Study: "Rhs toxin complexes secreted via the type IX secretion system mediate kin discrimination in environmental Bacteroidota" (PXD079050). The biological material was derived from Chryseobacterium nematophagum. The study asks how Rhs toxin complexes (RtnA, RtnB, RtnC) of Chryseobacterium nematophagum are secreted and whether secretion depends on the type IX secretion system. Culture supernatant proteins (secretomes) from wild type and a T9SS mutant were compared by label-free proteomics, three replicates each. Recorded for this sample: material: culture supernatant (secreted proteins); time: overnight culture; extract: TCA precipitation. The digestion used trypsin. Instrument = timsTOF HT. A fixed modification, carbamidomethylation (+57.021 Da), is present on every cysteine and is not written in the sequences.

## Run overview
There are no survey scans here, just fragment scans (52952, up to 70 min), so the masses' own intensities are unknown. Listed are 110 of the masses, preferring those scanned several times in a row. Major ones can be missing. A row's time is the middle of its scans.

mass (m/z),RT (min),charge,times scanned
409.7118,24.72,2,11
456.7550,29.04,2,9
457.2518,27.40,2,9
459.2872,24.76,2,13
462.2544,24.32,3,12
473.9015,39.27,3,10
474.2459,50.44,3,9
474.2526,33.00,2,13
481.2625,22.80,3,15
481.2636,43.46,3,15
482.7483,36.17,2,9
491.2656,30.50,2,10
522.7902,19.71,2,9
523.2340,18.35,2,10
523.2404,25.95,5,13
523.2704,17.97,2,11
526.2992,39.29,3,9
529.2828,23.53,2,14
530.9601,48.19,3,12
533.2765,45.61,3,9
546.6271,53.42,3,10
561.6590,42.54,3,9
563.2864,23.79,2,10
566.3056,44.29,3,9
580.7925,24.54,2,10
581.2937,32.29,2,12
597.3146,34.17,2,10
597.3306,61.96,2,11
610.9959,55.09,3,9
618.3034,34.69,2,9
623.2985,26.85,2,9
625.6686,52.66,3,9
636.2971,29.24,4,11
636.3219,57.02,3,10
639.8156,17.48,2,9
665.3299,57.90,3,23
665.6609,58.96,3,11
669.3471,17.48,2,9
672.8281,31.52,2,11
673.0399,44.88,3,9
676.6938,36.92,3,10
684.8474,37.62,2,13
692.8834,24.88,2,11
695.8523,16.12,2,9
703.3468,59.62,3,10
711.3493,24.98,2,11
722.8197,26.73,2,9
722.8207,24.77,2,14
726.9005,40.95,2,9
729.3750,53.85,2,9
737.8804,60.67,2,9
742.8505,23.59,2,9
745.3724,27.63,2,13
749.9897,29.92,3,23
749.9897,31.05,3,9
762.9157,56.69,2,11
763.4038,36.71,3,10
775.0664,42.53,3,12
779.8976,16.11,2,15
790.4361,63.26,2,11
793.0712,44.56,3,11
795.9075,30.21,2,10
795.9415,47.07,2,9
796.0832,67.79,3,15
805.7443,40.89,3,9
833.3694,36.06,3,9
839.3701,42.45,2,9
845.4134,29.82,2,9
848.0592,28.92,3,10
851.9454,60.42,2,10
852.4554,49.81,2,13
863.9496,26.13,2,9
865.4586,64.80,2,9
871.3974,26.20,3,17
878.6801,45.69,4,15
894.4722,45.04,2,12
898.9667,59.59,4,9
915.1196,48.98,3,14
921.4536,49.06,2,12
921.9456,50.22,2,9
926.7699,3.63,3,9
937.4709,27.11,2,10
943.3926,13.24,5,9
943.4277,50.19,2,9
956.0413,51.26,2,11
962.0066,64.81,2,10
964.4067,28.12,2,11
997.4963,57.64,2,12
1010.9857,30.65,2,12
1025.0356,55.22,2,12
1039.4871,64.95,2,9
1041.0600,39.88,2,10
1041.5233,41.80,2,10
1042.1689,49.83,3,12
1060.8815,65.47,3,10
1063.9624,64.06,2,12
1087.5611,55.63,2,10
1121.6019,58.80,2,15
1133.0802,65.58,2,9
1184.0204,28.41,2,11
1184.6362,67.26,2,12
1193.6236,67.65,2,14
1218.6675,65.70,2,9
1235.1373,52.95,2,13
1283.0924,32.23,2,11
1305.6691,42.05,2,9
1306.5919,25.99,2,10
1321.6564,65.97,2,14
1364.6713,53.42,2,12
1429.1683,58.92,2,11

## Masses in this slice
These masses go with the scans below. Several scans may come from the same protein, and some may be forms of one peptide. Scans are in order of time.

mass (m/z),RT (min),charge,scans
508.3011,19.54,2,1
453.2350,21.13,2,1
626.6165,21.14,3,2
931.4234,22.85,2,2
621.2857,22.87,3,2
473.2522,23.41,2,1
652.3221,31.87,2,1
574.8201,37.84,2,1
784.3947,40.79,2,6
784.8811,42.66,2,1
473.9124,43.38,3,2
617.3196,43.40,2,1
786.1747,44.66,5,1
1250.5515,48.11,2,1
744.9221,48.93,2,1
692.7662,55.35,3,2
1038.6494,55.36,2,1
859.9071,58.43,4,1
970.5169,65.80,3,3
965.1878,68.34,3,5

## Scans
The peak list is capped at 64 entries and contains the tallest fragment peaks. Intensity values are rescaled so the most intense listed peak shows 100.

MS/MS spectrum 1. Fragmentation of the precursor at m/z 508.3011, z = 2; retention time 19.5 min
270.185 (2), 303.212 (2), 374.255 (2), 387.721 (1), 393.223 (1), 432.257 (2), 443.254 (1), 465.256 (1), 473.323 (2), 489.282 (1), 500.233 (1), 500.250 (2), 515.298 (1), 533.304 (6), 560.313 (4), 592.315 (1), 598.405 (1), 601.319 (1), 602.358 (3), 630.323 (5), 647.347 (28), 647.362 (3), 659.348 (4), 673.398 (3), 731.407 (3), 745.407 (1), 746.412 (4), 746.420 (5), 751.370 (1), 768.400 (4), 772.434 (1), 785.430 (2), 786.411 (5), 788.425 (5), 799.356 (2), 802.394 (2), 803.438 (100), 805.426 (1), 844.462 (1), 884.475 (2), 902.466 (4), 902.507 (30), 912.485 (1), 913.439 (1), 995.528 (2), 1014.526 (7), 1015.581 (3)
Interpretation: IVGVNTEKR
P(correct): 99%
Peak identities: 303.212 y2 | 432.257 y3 | 533.304 y4 | 647.347 y5 | 746.412 y6 | 803.438 y7 | 902.507 y8 | 270.185 b3 | 515.298 y4-H2O | 630.323 y5-NH3 | 785.430 y7-H2O | 786.411 y7-NH3
Probably co-isolated: INDLADKAR, 2+, precursor 508.28. Ions: 489.282 y4 | 560.313 y5 | 673.398 y6 | 788.425 y7 | 902.466 y8

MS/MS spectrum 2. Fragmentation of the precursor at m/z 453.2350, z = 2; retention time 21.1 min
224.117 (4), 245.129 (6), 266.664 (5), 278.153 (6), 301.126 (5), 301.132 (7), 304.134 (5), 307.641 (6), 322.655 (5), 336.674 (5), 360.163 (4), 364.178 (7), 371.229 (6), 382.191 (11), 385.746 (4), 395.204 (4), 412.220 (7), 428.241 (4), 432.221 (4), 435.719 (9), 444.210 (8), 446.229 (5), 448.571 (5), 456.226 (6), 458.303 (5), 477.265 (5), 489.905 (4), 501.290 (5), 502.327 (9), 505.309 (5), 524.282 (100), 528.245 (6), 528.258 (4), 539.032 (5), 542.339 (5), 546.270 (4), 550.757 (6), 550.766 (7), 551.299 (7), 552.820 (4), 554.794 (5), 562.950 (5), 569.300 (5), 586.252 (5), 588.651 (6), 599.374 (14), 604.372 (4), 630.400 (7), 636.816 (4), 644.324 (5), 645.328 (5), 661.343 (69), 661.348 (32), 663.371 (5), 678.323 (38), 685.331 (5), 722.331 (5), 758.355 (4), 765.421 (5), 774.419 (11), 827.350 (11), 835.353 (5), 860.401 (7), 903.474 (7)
Interpretation: MIHYVSR
P(correct): 90%
Peak identities: 524.282 y4 | 661.343 y5 | 774.419 y6 | 245.129 b2 | 382.191 b3 | 644.324 b5 | 322.655 y5-NH3++ | 364.178 b3-H2O

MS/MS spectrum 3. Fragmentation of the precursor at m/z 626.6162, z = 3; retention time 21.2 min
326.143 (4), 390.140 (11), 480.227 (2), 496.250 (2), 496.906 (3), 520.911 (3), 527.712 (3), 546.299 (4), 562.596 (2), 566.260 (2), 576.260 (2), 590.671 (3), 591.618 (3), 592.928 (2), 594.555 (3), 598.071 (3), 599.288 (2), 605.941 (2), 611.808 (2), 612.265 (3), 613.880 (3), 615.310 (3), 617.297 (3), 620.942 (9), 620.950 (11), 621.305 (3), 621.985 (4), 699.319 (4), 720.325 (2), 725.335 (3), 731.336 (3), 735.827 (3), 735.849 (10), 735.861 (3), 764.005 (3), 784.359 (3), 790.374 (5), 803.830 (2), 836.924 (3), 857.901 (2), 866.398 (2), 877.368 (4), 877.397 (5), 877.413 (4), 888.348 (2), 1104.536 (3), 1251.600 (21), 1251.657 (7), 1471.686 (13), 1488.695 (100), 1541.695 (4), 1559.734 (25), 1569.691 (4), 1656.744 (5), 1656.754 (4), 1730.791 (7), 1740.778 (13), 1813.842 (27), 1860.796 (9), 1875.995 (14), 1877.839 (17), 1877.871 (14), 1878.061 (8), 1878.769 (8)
Interpretation: M[+15.9949]GNAPGTENLSDEEKNR
P(correct): 99%
Peak identities: 546.299 y4 | 790.374 y6 | 877.397 y7 | 1104.536 y9 | 617.297 y10++ | 1488.695 y13 | 1559.734 y14 | 1730.791 y16 | 390.140 b4 | 888.348 b9 | 1471.686 y13-NH3 | 735.849 y13-H2O++ | 1541.695 y14-H2O | 1656.744 y15-NH3 | 620.942 p-NH3+++ | 1877.839 p

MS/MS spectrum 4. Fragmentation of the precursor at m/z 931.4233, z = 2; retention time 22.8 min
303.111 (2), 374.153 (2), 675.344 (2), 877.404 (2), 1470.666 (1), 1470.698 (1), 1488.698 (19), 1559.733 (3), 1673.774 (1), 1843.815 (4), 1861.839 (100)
Against scan 3, this peptide measures about 15.99 Da lighter. The peaks in common include that scan's y7, y13 and y14. Moved by the same mass: scan 3's b4 to 374.153.
Interpretation: MGNAPGTENLSDEEKNR
P(correct): 90%
Peak identities: 675.344 y5 | 877.404 y7 | 1488.698 y13 | 1559.733 y14 | 1673.774 y15 | 303.111 b3 | 374.153 b4 | 1470.698 y13-H2O | 1861.839 p

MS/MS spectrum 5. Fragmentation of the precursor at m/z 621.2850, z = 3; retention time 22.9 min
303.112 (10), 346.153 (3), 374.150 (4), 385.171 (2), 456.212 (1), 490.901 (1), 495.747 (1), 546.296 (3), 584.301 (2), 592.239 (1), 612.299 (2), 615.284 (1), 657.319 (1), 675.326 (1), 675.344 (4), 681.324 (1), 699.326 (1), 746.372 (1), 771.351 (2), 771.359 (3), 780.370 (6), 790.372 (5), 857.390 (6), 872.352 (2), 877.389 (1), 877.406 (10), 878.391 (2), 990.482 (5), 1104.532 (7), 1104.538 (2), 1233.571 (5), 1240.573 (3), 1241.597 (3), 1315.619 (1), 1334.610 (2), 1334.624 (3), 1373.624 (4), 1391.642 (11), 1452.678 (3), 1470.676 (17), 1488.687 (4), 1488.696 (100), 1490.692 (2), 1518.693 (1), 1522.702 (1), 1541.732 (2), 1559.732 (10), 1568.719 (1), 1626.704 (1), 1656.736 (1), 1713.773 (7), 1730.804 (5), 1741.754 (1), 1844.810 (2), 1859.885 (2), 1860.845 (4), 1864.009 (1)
The same neutral mass as scan 4, in a different charge state and at about the same time. Recurring here: scan 4's b3, b4, y5, y7, y13 and y14.
Interpretation: MGNAPGTENLSDEEKNR
P(correct): 99%
Peak identities: 546.296 y4 | 675.344 y5 | 790.372 y6 | 877.406 y7 | 990.482 y8 | 495.747 y8++ | 1104.532 y9 | 1233.571 y10 | 1334.624 y11 | 1391.642 y12 | 1488.696 y13 | 1559.732 y14 | 780.370 y14++ | 1730.804 y16 | 303.112 b3 | 374.150 b4 | 872.352 b9 | 1373.624 y12-H2O | 1470.676 y13-H2O | 1541.732 y14-H2O | 771.359 y14-H2O++ | 1656.736 y15-NH3 | 1713.773 y16-NH3 | 857.390 y16-NH3++ | 346.153 a4 | 615.284 p-H2O+++ | 385.171 internal PGTE | 612.299 internal PGTENL

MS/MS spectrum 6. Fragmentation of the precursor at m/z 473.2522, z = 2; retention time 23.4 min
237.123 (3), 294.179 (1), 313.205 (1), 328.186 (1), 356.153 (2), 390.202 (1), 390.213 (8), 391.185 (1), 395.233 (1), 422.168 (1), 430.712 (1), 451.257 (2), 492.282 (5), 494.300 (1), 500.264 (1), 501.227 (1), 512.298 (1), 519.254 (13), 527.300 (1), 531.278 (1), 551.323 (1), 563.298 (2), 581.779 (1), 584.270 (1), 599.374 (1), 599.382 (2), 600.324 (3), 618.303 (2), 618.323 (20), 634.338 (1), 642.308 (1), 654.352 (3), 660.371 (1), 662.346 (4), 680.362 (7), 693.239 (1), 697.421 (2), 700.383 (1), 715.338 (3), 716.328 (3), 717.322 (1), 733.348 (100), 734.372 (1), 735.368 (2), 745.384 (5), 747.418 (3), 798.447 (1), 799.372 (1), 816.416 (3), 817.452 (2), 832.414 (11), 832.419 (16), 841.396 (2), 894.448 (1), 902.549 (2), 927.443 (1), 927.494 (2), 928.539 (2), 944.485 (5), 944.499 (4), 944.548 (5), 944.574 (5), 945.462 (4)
Interpretation: LVDVETNR
P(correct): 99%
Peak identities: 390.213 y3 | 519.254 y4 | 618.323 y5 | 733.348 y6 | 832.414 y7 | 328.186 b3 | 715.338 y6-H2O | 716.328 y6-NH3

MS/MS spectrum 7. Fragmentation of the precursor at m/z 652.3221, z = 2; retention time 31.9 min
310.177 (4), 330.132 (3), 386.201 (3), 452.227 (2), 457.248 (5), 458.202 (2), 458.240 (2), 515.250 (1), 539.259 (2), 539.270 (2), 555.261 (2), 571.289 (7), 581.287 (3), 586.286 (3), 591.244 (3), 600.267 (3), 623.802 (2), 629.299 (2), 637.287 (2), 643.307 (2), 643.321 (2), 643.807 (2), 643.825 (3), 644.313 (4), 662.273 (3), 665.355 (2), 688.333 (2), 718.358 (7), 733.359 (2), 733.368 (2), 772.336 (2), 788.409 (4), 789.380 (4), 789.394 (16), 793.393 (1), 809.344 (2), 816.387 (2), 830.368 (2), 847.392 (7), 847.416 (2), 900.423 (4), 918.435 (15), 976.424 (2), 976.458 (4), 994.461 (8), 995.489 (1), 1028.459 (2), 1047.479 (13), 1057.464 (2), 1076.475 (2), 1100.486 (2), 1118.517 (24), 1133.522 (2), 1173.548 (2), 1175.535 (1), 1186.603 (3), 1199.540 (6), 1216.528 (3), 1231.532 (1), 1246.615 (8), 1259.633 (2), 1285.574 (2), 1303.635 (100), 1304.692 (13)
Interpretation: GKAEEAFNFYK
P(correct): 99%
Peak identities: 310.177 y2 | 457.248 y3 | 571.289 y4 | 718.358 y5 | 789.394 y6 | 918.435 y7 | 1047.479 y8 | 1118.517 y9 | 1246.615 y10 | 623.802 y10++ | 386.201 b4 | 515.250 b5 | 586.286 b6 | 733.359 b7 | 847.392 b8 | 994.461 b9 | 900.423 y7-H2O | 1100.486 y9-H2O | 830.368 b8-NH3 | 976.458 b9-H2O | 643.321 p-H2O++ | 643.807 p-NH3++ | 1303.635 p | 330.132 internal AEE | 643.825 p-H2O++ 13C

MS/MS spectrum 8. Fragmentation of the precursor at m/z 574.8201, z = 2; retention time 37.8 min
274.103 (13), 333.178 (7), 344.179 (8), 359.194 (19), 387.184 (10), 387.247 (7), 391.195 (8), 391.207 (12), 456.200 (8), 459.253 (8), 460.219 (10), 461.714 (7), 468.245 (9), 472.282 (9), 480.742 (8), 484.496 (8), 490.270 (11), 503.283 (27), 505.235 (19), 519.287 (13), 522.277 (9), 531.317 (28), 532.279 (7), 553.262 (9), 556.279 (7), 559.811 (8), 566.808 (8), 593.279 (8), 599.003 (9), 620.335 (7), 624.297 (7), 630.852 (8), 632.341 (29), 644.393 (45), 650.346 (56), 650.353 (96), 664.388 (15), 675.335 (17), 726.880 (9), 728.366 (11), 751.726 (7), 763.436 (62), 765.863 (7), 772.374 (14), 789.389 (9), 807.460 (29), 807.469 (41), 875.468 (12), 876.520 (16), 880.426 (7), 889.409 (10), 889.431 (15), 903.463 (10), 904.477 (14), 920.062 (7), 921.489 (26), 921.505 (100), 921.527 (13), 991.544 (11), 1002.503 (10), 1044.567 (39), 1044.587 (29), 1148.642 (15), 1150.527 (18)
Interpretation: NLNYLVVGEK
P(correct): 99%
Peak identities: 333.178 y3 | 531.317 y5 | 644.393 y6 | 807.460 y7 | 921.505 y8 | 505.235 b4 | 904.477 y8-NH3 | 391.195 internal LNY
Probably co-isolated: TGDLIFTGTPK, 2+, precursor 575.31. Ions: 274.103 b3 | 503.283 y5 | 650.353 y6 | 763.436 y7 | 876.520 y8 | 991.544 y9

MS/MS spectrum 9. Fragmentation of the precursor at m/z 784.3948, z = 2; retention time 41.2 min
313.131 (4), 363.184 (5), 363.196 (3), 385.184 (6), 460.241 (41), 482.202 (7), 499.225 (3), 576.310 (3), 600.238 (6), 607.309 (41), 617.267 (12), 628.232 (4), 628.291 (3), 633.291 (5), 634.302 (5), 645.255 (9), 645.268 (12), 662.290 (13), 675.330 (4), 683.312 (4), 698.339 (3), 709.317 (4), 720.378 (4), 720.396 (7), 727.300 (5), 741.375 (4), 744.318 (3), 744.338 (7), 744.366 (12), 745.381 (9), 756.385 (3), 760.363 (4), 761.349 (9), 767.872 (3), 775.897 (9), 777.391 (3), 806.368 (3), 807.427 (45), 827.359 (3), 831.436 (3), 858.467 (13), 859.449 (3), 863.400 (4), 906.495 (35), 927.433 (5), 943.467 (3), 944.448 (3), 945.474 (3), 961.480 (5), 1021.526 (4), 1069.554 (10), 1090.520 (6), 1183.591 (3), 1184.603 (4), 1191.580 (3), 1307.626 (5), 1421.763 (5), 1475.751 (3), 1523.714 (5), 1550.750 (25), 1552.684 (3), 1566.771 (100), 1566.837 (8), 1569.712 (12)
Interpretation: VGNNNYVSIFPESK
P(correct): 99%
Peak identities: 363.184 y3 | 460.241 y4 | 607.309 y5 | 720.396 y6 | 807.427 y7 | 906.495 y8 | 1069.554 y9 | 1183.591 y10 | 385.184 b4 | 499.225 b5 | 662.290 b6 | 761.349 b7 | 961.480 b9 | 482.202 b5-NH3 | 645.268 b6-NH3 | 744.338 b7-NH3 | 943.467 b9-H2O | 944.448 b9-NH3 | 1090.520 b10-H2O | 1184.603 y10 13C
Probably co-isolated: FLDGNYLDAQGNIK, 2+, precursor 784.39. Ions: 745.381 y7 | 858.467 y8 | 1021.526 y9 | 1307.626 y12

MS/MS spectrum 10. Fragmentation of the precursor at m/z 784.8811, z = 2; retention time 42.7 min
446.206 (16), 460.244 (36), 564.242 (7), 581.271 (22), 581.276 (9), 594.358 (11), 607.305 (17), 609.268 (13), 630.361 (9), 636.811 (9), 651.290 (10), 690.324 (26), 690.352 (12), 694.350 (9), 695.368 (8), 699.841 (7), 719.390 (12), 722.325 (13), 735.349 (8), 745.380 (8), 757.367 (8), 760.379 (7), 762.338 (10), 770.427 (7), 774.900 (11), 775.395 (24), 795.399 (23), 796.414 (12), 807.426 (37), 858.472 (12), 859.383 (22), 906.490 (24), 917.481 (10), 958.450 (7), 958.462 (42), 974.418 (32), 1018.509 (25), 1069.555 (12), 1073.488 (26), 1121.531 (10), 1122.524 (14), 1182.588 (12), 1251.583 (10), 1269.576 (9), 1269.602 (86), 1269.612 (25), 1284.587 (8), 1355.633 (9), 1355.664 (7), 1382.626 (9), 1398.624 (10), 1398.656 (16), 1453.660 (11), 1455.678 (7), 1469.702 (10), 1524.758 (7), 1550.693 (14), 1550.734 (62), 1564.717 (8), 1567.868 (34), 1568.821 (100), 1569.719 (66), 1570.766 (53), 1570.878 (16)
Interpretation: VGNN[+0.9840]NYVSIFPESK
P(correct): 30%
Alternatives: VGNNN[+0.9840]YVSIFPESK (25%); VGN[+0.9840]NNYVSIFPESK (25%)
Localization is not certain.
Peak identities (top candidate): 460.244 y4 | 607.305 y5 | 807.426 y7 | 906.490 y8 | 1069.555 y9 | 1469.702 y13 | 735.349 y13++ | 762.338 b7

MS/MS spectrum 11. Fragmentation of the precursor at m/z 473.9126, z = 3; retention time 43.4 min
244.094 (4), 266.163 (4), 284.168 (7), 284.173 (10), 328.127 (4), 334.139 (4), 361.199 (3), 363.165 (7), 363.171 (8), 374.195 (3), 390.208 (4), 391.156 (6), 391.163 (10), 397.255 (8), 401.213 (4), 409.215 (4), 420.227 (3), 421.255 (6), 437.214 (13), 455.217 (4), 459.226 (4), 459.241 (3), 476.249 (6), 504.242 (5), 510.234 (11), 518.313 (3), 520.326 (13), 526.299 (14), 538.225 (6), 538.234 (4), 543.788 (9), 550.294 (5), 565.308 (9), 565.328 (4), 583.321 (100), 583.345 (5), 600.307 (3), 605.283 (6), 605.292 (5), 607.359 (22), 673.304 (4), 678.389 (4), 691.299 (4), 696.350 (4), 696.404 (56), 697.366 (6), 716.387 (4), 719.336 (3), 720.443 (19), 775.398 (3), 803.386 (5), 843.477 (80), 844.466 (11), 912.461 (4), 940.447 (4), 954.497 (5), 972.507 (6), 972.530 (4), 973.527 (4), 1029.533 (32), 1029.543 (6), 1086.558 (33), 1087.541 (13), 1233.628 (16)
Interpretation: SVFGGEFLGEIHK
P(correct): 99%
Peak identities: 284.173 y2 | 397.255 y3 | 526.299 y4 | 583.321 y5 | 696.404 y6 | 843.477 y7 | 972.507 y8 | 1029.533 y9 | 1086.558 y10 | 543.788 y10++ | 1233.628 y11 | 266.163 y2-H2O | 565.308 y5-H2O | 678.389 y6-H2O | 954.497 y8-H2O | 244.094 internal GGE | 334.139 internal GEF | 391.163 internal FGGE | 437.214 internal GEIH

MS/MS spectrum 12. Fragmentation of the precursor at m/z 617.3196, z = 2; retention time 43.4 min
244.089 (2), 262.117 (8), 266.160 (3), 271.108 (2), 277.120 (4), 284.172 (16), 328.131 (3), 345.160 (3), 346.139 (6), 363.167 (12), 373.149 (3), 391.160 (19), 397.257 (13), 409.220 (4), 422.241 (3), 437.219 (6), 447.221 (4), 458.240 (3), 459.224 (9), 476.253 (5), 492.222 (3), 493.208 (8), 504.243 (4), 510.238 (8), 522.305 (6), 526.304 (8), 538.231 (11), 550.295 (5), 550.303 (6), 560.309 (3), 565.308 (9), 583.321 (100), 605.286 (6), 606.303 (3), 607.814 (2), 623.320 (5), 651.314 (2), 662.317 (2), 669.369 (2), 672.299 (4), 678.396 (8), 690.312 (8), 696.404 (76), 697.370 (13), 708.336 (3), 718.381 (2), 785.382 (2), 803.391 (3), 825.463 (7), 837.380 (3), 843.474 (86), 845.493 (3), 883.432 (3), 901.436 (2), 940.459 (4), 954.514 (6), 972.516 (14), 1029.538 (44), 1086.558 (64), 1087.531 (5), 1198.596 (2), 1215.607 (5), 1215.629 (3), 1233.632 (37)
Relative to scan 11, this peptide measures about 186.09 Da lighter. The peaks in common include that scan's y3, y4, y5, y6, y7, y8, y9 and y10.
Interpretation: FGGEFLGEIHK
P(correct): 99%
Peak identities: 284.172 y2 | 397.257 y3 | 526.304 y4 | 583.321 y5 | 696.404 y6 | 843.474 y7 | 422.241 y7++ | 972.516 y8 | 1029.538 y9 | 1086.558 y10 | 262.117 b3 | 391.160 b4 | 538.231 b5 | 651.314 b6 | 708.336 b7 | 837.380 b8 | 1087.531 b10 | 266.160 y2-H2O | 565.308 y5-H2O | 678.396 y6-H2O | 825.463 y7-H2O | 954.514 y8-H2O | 373.149 b4-H2O | 363.167 a4 | 510.238 a5 | 623.320 a6 | 1233.632 p | 277.120 internal EF

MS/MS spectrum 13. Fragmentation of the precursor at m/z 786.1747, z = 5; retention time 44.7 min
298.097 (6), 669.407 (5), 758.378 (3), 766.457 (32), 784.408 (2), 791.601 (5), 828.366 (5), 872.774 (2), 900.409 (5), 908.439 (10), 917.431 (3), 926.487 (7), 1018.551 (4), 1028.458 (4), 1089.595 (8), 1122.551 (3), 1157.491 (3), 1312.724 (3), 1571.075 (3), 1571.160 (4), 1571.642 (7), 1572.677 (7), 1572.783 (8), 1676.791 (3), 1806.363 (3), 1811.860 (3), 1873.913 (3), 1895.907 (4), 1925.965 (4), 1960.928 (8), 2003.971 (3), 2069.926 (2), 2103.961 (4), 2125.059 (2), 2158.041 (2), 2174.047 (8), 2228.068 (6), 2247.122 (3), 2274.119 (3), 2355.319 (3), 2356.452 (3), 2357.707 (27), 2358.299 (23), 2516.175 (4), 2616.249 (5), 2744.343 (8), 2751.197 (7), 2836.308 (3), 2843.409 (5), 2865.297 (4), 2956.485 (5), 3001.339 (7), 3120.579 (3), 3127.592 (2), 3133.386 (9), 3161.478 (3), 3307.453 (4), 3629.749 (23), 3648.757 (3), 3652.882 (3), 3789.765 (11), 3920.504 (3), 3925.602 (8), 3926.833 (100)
Interpretation: HCPECGTELVKVEDQAIHFCPNELHCPPQVIGR
P(correct): 90%
Peak identities: 669.407 y6 | 766.457 y7 | 926.487 y8 | 1676.791 y14 | 1960.928 y16 | 758.378 y19+++ | 2616.249 y22 | 2744.343 y23 | 2843.409 y24 | 2956.485 y25 | 3629.749 y31 | 3789.765 y32 | 298.097 b2 | 2103.961 b18 | 2751.197 b23 | 3001.339 b25 | 1806.363 y31-H2O++ | 1572.677 b26-NH3++ | 3926.833 p

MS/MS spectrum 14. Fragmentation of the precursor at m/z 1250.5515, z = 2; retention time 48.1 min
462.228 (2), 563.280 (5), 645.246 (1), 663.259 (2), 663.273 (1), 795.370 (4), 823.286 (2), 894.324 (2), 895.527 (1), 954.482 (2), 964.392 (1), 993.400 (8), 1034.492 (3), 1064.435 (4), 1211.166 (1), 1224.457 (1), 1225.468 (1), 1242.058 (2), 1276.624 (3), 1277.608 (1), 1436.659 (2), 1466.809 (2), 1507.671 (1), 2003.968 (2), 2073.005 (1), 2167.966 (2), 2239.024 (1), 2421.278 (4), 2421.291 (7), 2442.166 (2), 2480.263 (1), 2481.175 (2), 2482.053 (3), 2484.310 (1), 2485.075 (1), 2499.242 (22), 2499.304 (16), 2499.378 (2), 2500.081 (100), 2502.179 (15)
Interpretation: CTACGLCAVACPAEAITMTASER
P(correct): 99%
Peak identities: 462.228 y4 | 563.280 y5 | 795.370 y7 | 1276.624 y12 | 1436.659 y13 | 1507.671 y14 | 2167.966 y20 | 2239.024 y21 | 663.259 b6 | 823.286 b7 | 894.324 b8 | 993.400 b9 | 1064.435 b10 | 1224.457 b11 | 645.246 b6-H2O | 2500.081 p | 1225.468 b11 13C

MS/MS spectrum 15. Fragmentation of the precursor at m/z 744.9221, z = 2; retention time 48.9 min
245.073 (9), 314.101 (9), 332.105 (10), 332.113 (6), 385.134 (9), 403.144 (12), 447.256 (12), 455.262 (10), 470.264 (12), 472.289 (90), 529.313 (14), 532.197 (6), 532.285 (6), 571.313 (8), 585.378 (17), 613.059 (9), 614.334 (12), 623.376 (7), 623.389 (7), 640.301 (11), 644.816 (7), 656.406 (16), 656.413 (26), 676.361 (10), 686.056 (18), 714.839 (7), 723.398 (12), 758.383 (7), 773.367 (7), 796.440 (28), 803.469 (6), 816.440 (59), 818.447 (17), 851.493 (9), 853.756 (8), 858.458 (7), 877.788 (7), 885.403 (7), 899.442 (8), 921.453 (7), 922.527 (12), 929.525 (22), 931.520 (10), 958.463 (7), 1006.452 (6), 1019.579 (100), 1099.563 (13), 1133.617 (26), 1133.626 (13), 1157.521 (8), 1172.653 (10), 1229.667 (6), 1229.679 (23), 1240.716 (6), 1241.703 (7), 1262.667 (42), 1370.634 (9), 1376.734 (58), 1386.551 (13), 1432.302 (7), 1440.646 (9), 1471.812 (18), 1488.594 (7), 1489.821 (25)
Interpretation: LIENPADLYVLTK
P(correct): 99%
Peak identities: 623.376 y5 | 851.493 y7 | 922.527 y8 | 1019.579 y9 | 1133.617 y10 | 1262.667 y11 | 470.264 b4

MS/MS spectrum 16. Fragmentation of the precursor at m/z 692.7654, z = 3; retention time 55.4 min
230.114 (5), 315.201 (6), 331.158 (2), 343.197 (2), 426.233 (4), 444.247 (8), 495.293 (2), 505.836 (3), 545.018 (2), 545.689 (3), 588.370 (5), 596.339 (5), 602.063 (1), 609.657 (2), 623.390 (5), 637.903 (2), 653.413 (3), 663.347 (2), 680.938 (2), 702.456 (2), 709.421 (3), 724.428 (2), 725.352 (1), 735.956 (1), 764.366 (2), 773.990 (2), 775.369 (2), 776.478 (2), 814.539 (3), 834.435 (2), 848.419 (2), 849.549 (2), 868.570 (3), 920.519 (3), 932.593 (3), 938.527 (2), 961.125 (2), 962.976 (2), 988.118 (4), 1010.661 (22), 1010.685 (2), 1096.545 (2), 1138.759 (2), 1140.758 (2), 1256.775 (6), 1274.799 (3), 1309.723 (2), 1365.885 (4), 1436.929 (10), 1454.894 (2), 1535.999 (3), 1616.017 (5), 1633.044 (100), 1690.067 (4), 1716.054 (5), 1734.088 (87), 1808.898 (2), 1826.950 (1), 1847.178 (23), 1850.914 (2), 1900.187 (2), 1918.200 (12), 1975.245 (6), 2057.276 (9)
Interpretation: TGAITPVANLKPVLLAGTIVK
P(correct): 99%
Peak identities: 588.370 y6 | 814.539 y8 | 1010.661 y10 | 505.836 y10++ | 1138.759 y11 | 1365.885 y13 | 1436.929 y14 | 1535.999 y15 | 1633.044 y16 | 1734.088 y17 | 1847.178 y18 | 1918.200 y19 | 1975.245 y20 | 988.118 y20++ | 230.114 b3 | 343.197 b4 | 444.247 b5 | 938.527 b10 | 1616.017 y16-NH3 | 1900.187 y19-H2O | 426.233 b5-H2O | 920.519 b10-H2O | 735.956 b15-H2O++ | 315.201 a4 | 495.293 internal PVANL | 623.390 internal PVANLK

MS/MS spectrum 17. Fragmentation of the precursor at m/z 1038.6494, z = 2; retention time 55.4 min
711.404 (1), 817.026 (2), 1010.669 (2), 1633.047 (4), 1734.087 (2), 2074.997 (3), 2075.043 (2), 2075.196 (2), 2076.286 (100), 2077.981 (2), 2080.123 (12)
The same neutral mass as scan 16, in a different charge state and at about the same time. Recurring here: that scan's y10, y16 and y17.
Interpretation: TGAITPVANLKPVLLAGTIVK
P(correct): 60%
Peak identities: 1010.669 y10 | 1633.047 y16 | 817.026 y16++ | 1734.087 y17 | 711.404 b8 | 2076.286 p

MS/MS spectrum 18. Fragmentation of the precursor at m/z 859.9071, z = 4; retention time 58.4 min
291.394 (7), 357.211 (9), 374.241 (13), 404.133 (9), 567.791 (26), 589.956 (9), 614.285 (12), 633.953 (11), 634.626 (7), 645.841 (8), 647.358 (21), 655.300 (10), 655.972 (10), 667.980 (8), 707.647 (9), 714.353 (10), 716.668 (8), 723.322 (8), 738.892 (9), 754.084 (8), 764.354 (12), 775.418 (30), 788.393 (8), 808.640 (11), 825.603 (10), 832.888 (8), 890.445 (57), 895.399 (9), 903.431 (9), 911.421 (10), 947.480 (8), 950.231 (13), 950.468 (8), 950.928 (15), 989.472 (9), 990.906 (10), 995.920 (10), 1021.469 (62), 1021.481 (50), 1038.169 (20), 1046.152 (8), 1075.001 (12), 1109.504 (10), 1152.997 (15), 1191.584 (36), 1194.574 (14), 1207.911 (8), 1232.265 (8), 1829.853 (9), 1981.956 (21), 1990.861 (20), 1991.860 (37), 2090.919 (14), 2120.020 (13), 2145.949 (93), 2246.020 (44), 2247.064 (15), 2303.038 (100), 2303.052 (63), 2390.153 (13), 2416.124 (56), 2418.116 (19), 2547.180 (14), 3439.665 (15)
Interpretation: no reliable match

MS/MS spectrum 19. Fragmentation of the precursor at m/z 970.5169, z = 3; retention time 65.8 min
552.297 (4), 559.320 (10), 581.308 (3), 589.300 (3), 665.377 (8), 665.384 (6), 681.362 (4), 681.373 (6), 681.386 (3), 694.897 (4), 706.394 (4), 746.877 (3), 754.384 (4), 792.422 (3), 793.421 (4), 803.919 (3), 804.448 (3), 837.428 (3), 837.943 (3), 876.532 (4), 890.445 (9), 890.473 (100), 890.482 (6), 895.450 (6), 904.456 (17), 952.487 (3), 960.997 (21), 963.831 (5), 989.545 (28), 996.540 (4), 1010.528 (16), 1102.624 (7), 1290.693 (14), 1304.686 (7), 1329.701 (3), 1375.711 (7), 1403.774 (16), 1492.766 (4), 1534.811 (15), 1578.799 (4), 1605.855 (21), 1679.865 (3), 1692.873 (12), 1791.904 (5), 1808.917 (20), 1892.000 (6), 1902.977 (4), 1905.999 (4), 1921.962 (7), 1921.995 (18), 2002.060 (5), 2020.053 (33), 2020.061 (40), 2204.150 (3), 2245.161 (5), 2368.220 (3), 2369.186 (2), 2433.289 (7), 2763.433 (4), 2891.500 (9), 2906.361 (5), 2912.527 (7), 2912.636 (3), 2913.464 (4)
Interpretation: VM[+15.9949]HIALPIGNDLLMASDIVPSFGQNLK
P(correct): 80%
Alternatives: VMHIALPIGNDLLM[+15.9949]ASDIVPSFGQNLK (10%)
Localization is not certain.
Peak identities (top candidate): 559.320 y5 | 706.394 y6 | 793.421 y7 | 890.473 y8 | 989.545 y9 | 1102.624 y10 | 1304.686 y12 | 1375.711 y13 | 681.373 b6 | 589.300 b11++ | 1290.693 b12 | 1403.774 b13 | 1534.811 b14 | 1605.855 b15 | 1692.873 b16 | 904.456 b17++ | 960.997 b18++ | 2020.061 b19 | 1010.528 b19++ | 2204.150 b21 | 2763.433 b26 | 837.943 b16-H2O++ | 895.450 b17-H2O++ | 1902.977 b18-H2O | 952.487 b18-NH3++ | 2002.060 b19-H2O

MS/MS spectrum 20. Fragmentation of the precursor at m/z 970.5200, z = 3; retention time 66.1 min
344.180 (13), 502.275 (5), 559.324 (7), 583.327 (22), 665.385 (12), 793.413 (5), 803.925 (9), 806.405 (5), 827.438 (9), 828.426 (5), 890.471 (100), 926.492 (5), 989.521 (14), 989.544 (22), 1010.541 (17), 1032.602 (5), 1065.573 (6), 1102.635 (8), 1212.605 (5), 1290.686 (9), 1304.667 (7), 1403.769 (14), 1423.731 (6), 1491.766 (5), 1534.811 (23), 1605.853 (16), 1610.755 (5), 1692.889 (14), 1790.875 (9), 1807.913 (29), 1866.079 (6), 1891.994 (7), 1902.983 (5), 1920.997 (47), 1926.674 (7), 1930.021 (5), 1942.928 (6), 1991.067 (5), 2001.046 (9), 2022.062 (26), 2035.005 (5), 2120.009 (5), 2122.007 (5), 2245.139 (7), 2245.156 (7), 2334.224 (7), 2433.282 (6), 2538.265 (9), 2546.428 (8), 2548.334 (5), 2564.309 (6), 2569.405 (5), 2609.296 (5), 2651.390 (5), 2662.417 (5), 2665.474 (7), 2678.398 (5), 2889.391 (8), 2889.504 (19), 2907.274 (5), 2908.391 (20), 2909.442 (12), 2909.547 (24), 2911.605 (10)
Interpretation: VM[+15.9949]HIALPIGNDLLMASDIVPSFGQNLK
P(correct): 50%
Alternatives: VMHIALPIGNDLLM[+15.9949]ASDIVPSFGQNLK (35%)
Localization is not certain.
Peak identities (top candidate): 559.324 y5 | 793.413 y7 | 890.471 y8 | 989.544 y9 | 1102.635 y10 | 1304.667 y12 | 1290.686 b12 | 1403.769 b13 | 1534.811 b14 | 1605.853 b15 | 1692.889 b16 | 1807.913 b17 | 1920.997 b18 | 1010.541 b19++ | 2001.046 y19-H2O | 1790.875 b17-NH3 | 1902.983 b18-H2O | 2334.224 b22-NH3 | 2909.547 p

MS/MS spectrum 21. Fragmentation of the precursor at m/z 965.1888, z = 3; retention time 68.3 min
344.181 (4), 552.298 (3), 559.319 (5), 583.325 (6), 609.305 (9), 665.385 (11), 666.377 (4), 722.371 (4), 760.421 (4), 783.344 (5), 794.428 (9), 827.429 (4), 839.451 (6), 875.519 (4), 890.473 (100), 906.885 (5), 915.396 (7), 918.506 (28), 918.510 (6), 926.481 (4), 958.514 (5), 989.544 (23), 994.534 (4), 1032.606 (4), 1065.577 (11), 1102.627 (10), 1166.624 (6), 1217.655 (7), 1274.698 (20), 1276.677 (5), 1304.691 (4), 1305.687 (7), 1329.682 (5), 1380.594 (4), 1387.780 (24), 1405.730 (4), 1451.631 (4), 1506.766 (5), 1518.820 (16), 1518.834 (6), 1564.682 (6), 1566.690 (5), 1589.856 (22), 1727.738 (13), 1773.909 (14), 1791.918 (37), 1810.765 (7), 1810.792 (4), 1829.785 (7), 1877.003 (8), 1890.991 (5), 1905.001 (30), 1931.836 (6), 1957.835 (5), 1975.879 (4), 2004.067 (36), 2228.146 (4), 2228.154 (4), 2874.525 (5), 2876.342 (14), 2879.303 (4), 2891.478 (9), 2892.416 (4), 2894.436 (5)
Interpretation: VMHIALPIGNDLLMASDIVPSFGQNLK
P(correct): 90%
Peak identities: 559.319 y5 | 890.473 y8 | 989.544 y9 | 1102.627 y10 | 1217.655 y11 | 1304.691 y12 | 1506.766 y14 | 552.298 b5 | 665.385 b6 | 875.519 b8 | 1274.698 b12 | 1387.780 b13 | 1518.820 b14 | 1589.856 b15 | 1791.918 b17 | 1905.001 b18 | 2004.067 b19 | 1773.909 b17-H2O | 1877.003 a18 | 1305.687 y12 13C
Probably co-isolated: KNNGVCIMDFAEANYTFPVINSNFK, 3+, precursor 965.12. Ions: 609.305 y5 | 918.506 y8 | 1065.577 y9 | 1166.624 y10 | 1329.682 y11 | 1564.682 b14 | 1975.879 b17

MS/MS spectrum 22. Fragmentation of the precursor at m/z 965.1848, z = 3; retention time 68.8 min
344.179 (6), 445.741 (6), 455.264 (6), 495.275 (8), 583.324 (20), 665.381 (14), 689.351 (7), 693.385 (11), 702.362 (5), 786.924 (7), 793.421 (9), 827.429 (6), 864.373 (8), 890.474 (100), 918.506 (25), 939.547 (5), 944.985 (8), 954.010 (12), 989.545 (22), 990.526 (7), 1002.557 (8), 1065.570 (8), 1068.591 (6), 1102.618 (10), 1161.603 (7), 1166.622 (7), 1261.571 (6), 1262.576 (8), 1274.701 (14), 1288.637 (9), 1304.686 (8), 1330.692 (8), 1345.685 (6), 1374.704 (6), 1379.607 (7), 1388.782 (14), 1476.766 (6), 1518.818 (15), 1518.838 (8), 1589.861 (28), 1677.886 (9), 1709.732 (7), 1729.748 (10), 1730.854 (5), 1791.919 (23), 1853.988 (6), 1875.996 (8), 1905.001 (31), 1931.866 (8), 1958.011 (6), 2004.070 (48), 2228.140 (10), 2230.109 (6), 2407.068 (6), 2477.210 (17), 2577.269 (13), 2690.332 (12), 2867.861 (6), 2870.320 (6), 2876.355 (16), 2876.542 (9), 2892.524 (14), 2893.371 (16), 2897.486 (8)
The same precursor as scan 21 and at about the same time. The peaks in common include scan 21's b15, b17, b18, b19, y8, y9, y10 and y12.
Interpretation: VMHIALPIGNDLLMASDIVPSFGQNLK
P(correct): 90%
Peak identities: 793.421 y7 | 890.474 y8 | 445.741 y8++ | 989.545 y9 | 495.275 y9++ | 1102.618 y10 | 1304.686 y12 | 665.381 b6 | 1161.603 b11 | 1274.701 b12 | 1518.818 b14 | 1589.861 b15 | 1791.919 b17 | 1905.001 b18 | 2004.070 b19 | 786.924 b15-NH3++
Probably co-isolated: KNNGVCIMDFAEANYTFPVINSNFK, 3+, precursor 965.12. Ions: 918.506 y8 | 1065.570 y9 | 1166.622 y10 | 1379.607 b12

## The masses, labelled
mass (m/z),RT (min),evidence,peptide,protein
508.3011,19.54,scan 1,IVGVNTEKR,ligA
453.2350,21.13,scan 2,MIHYVSR,ligA
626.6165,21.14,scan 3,M[+15.9949]GNAPGTENLSDEEKNR,VOC family protein (A0A3M7L8F0)
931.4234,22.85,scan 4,MGNAPGTENLSDEEKNR,VOC family protein (A0A3M7L8F0)
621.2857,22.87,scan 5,MGNAPGTENLSDEEKNR,VOC family protein (A0A3M7L8F0)
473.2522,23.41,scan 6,LVDVETNR,nuoI
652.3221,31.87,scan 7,GKAEEAFNFYK,VOC family protein (A0A3M7L8F0)
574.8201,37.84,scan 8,NLNYLVVGEK,ligA
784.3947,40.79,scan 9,VGNNNYVSIFPESK,VOC family protein (A0A3M7L8F0)
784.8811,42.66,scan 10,VGNN[+0.9840]NYVSIFPESK (only a guess),"VOC family protein (A0A3M7L8F0), if the peptide is right"
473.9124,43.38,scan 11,SVFGGEFLGEIHK,VOC family protein (A0A3M7L8F0)
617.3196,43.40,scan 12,FGGEFLGEIHK,VOC family protein (A0A3M7L8F0)
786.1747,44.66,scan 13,HCPECGTELVKVEDQAIHFCPNELHCPPQVIGR,ligA
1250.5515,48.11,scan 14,CTACGLCAVACPAEAITMTASER,nuoI
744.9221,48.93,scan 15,LIENPADLYVLTK,ligA
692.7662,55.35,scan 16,TGAITPVANLKPVLLAGTIVK,ligA
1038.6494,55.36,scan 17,TGAITPVANLKPVLLAGTIVK (uncertain),"ligA, if the peptide is right"
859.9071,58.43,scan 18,unknown,-
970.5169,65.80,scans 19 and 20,VM[+15.9949]HIALPIGNDLLMASDIVPSFGQNLK (site uncertain),VOC family protein (A0A3M7L8F0)
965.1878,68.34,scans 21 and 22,VMHIALPIGNDLLMASDIVPSFGQNLK,VOC family protein (A0A3M7L8F0)

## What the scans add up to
- Scans 1, 2, 8, 13, 15 and 16: 6 peptides of DNA ligase (ligA, A0A3M7LBL1). These scans cover residues 330-350, 383-391, 403-442, 463-475 and 630-639 of its 668 residues. Scan 17 may belong here too.
- Scans 3, 4, 5, 7, 9, 11, 12, 19, 20, 21 and 22: 6 peptides of VOC family protein (D1632_12815, A0A3M7L8F0). These scans cover residues 12-93 of its 143 residues. Scan 10 may belong here too.
- Scans 6 and 14: 2 peptides of NADH-quinone oxidoreductase subunit I (nuoI, A0A3M7LFL3). These scans cover residues 77-99 and 144-151 of its 184 residues.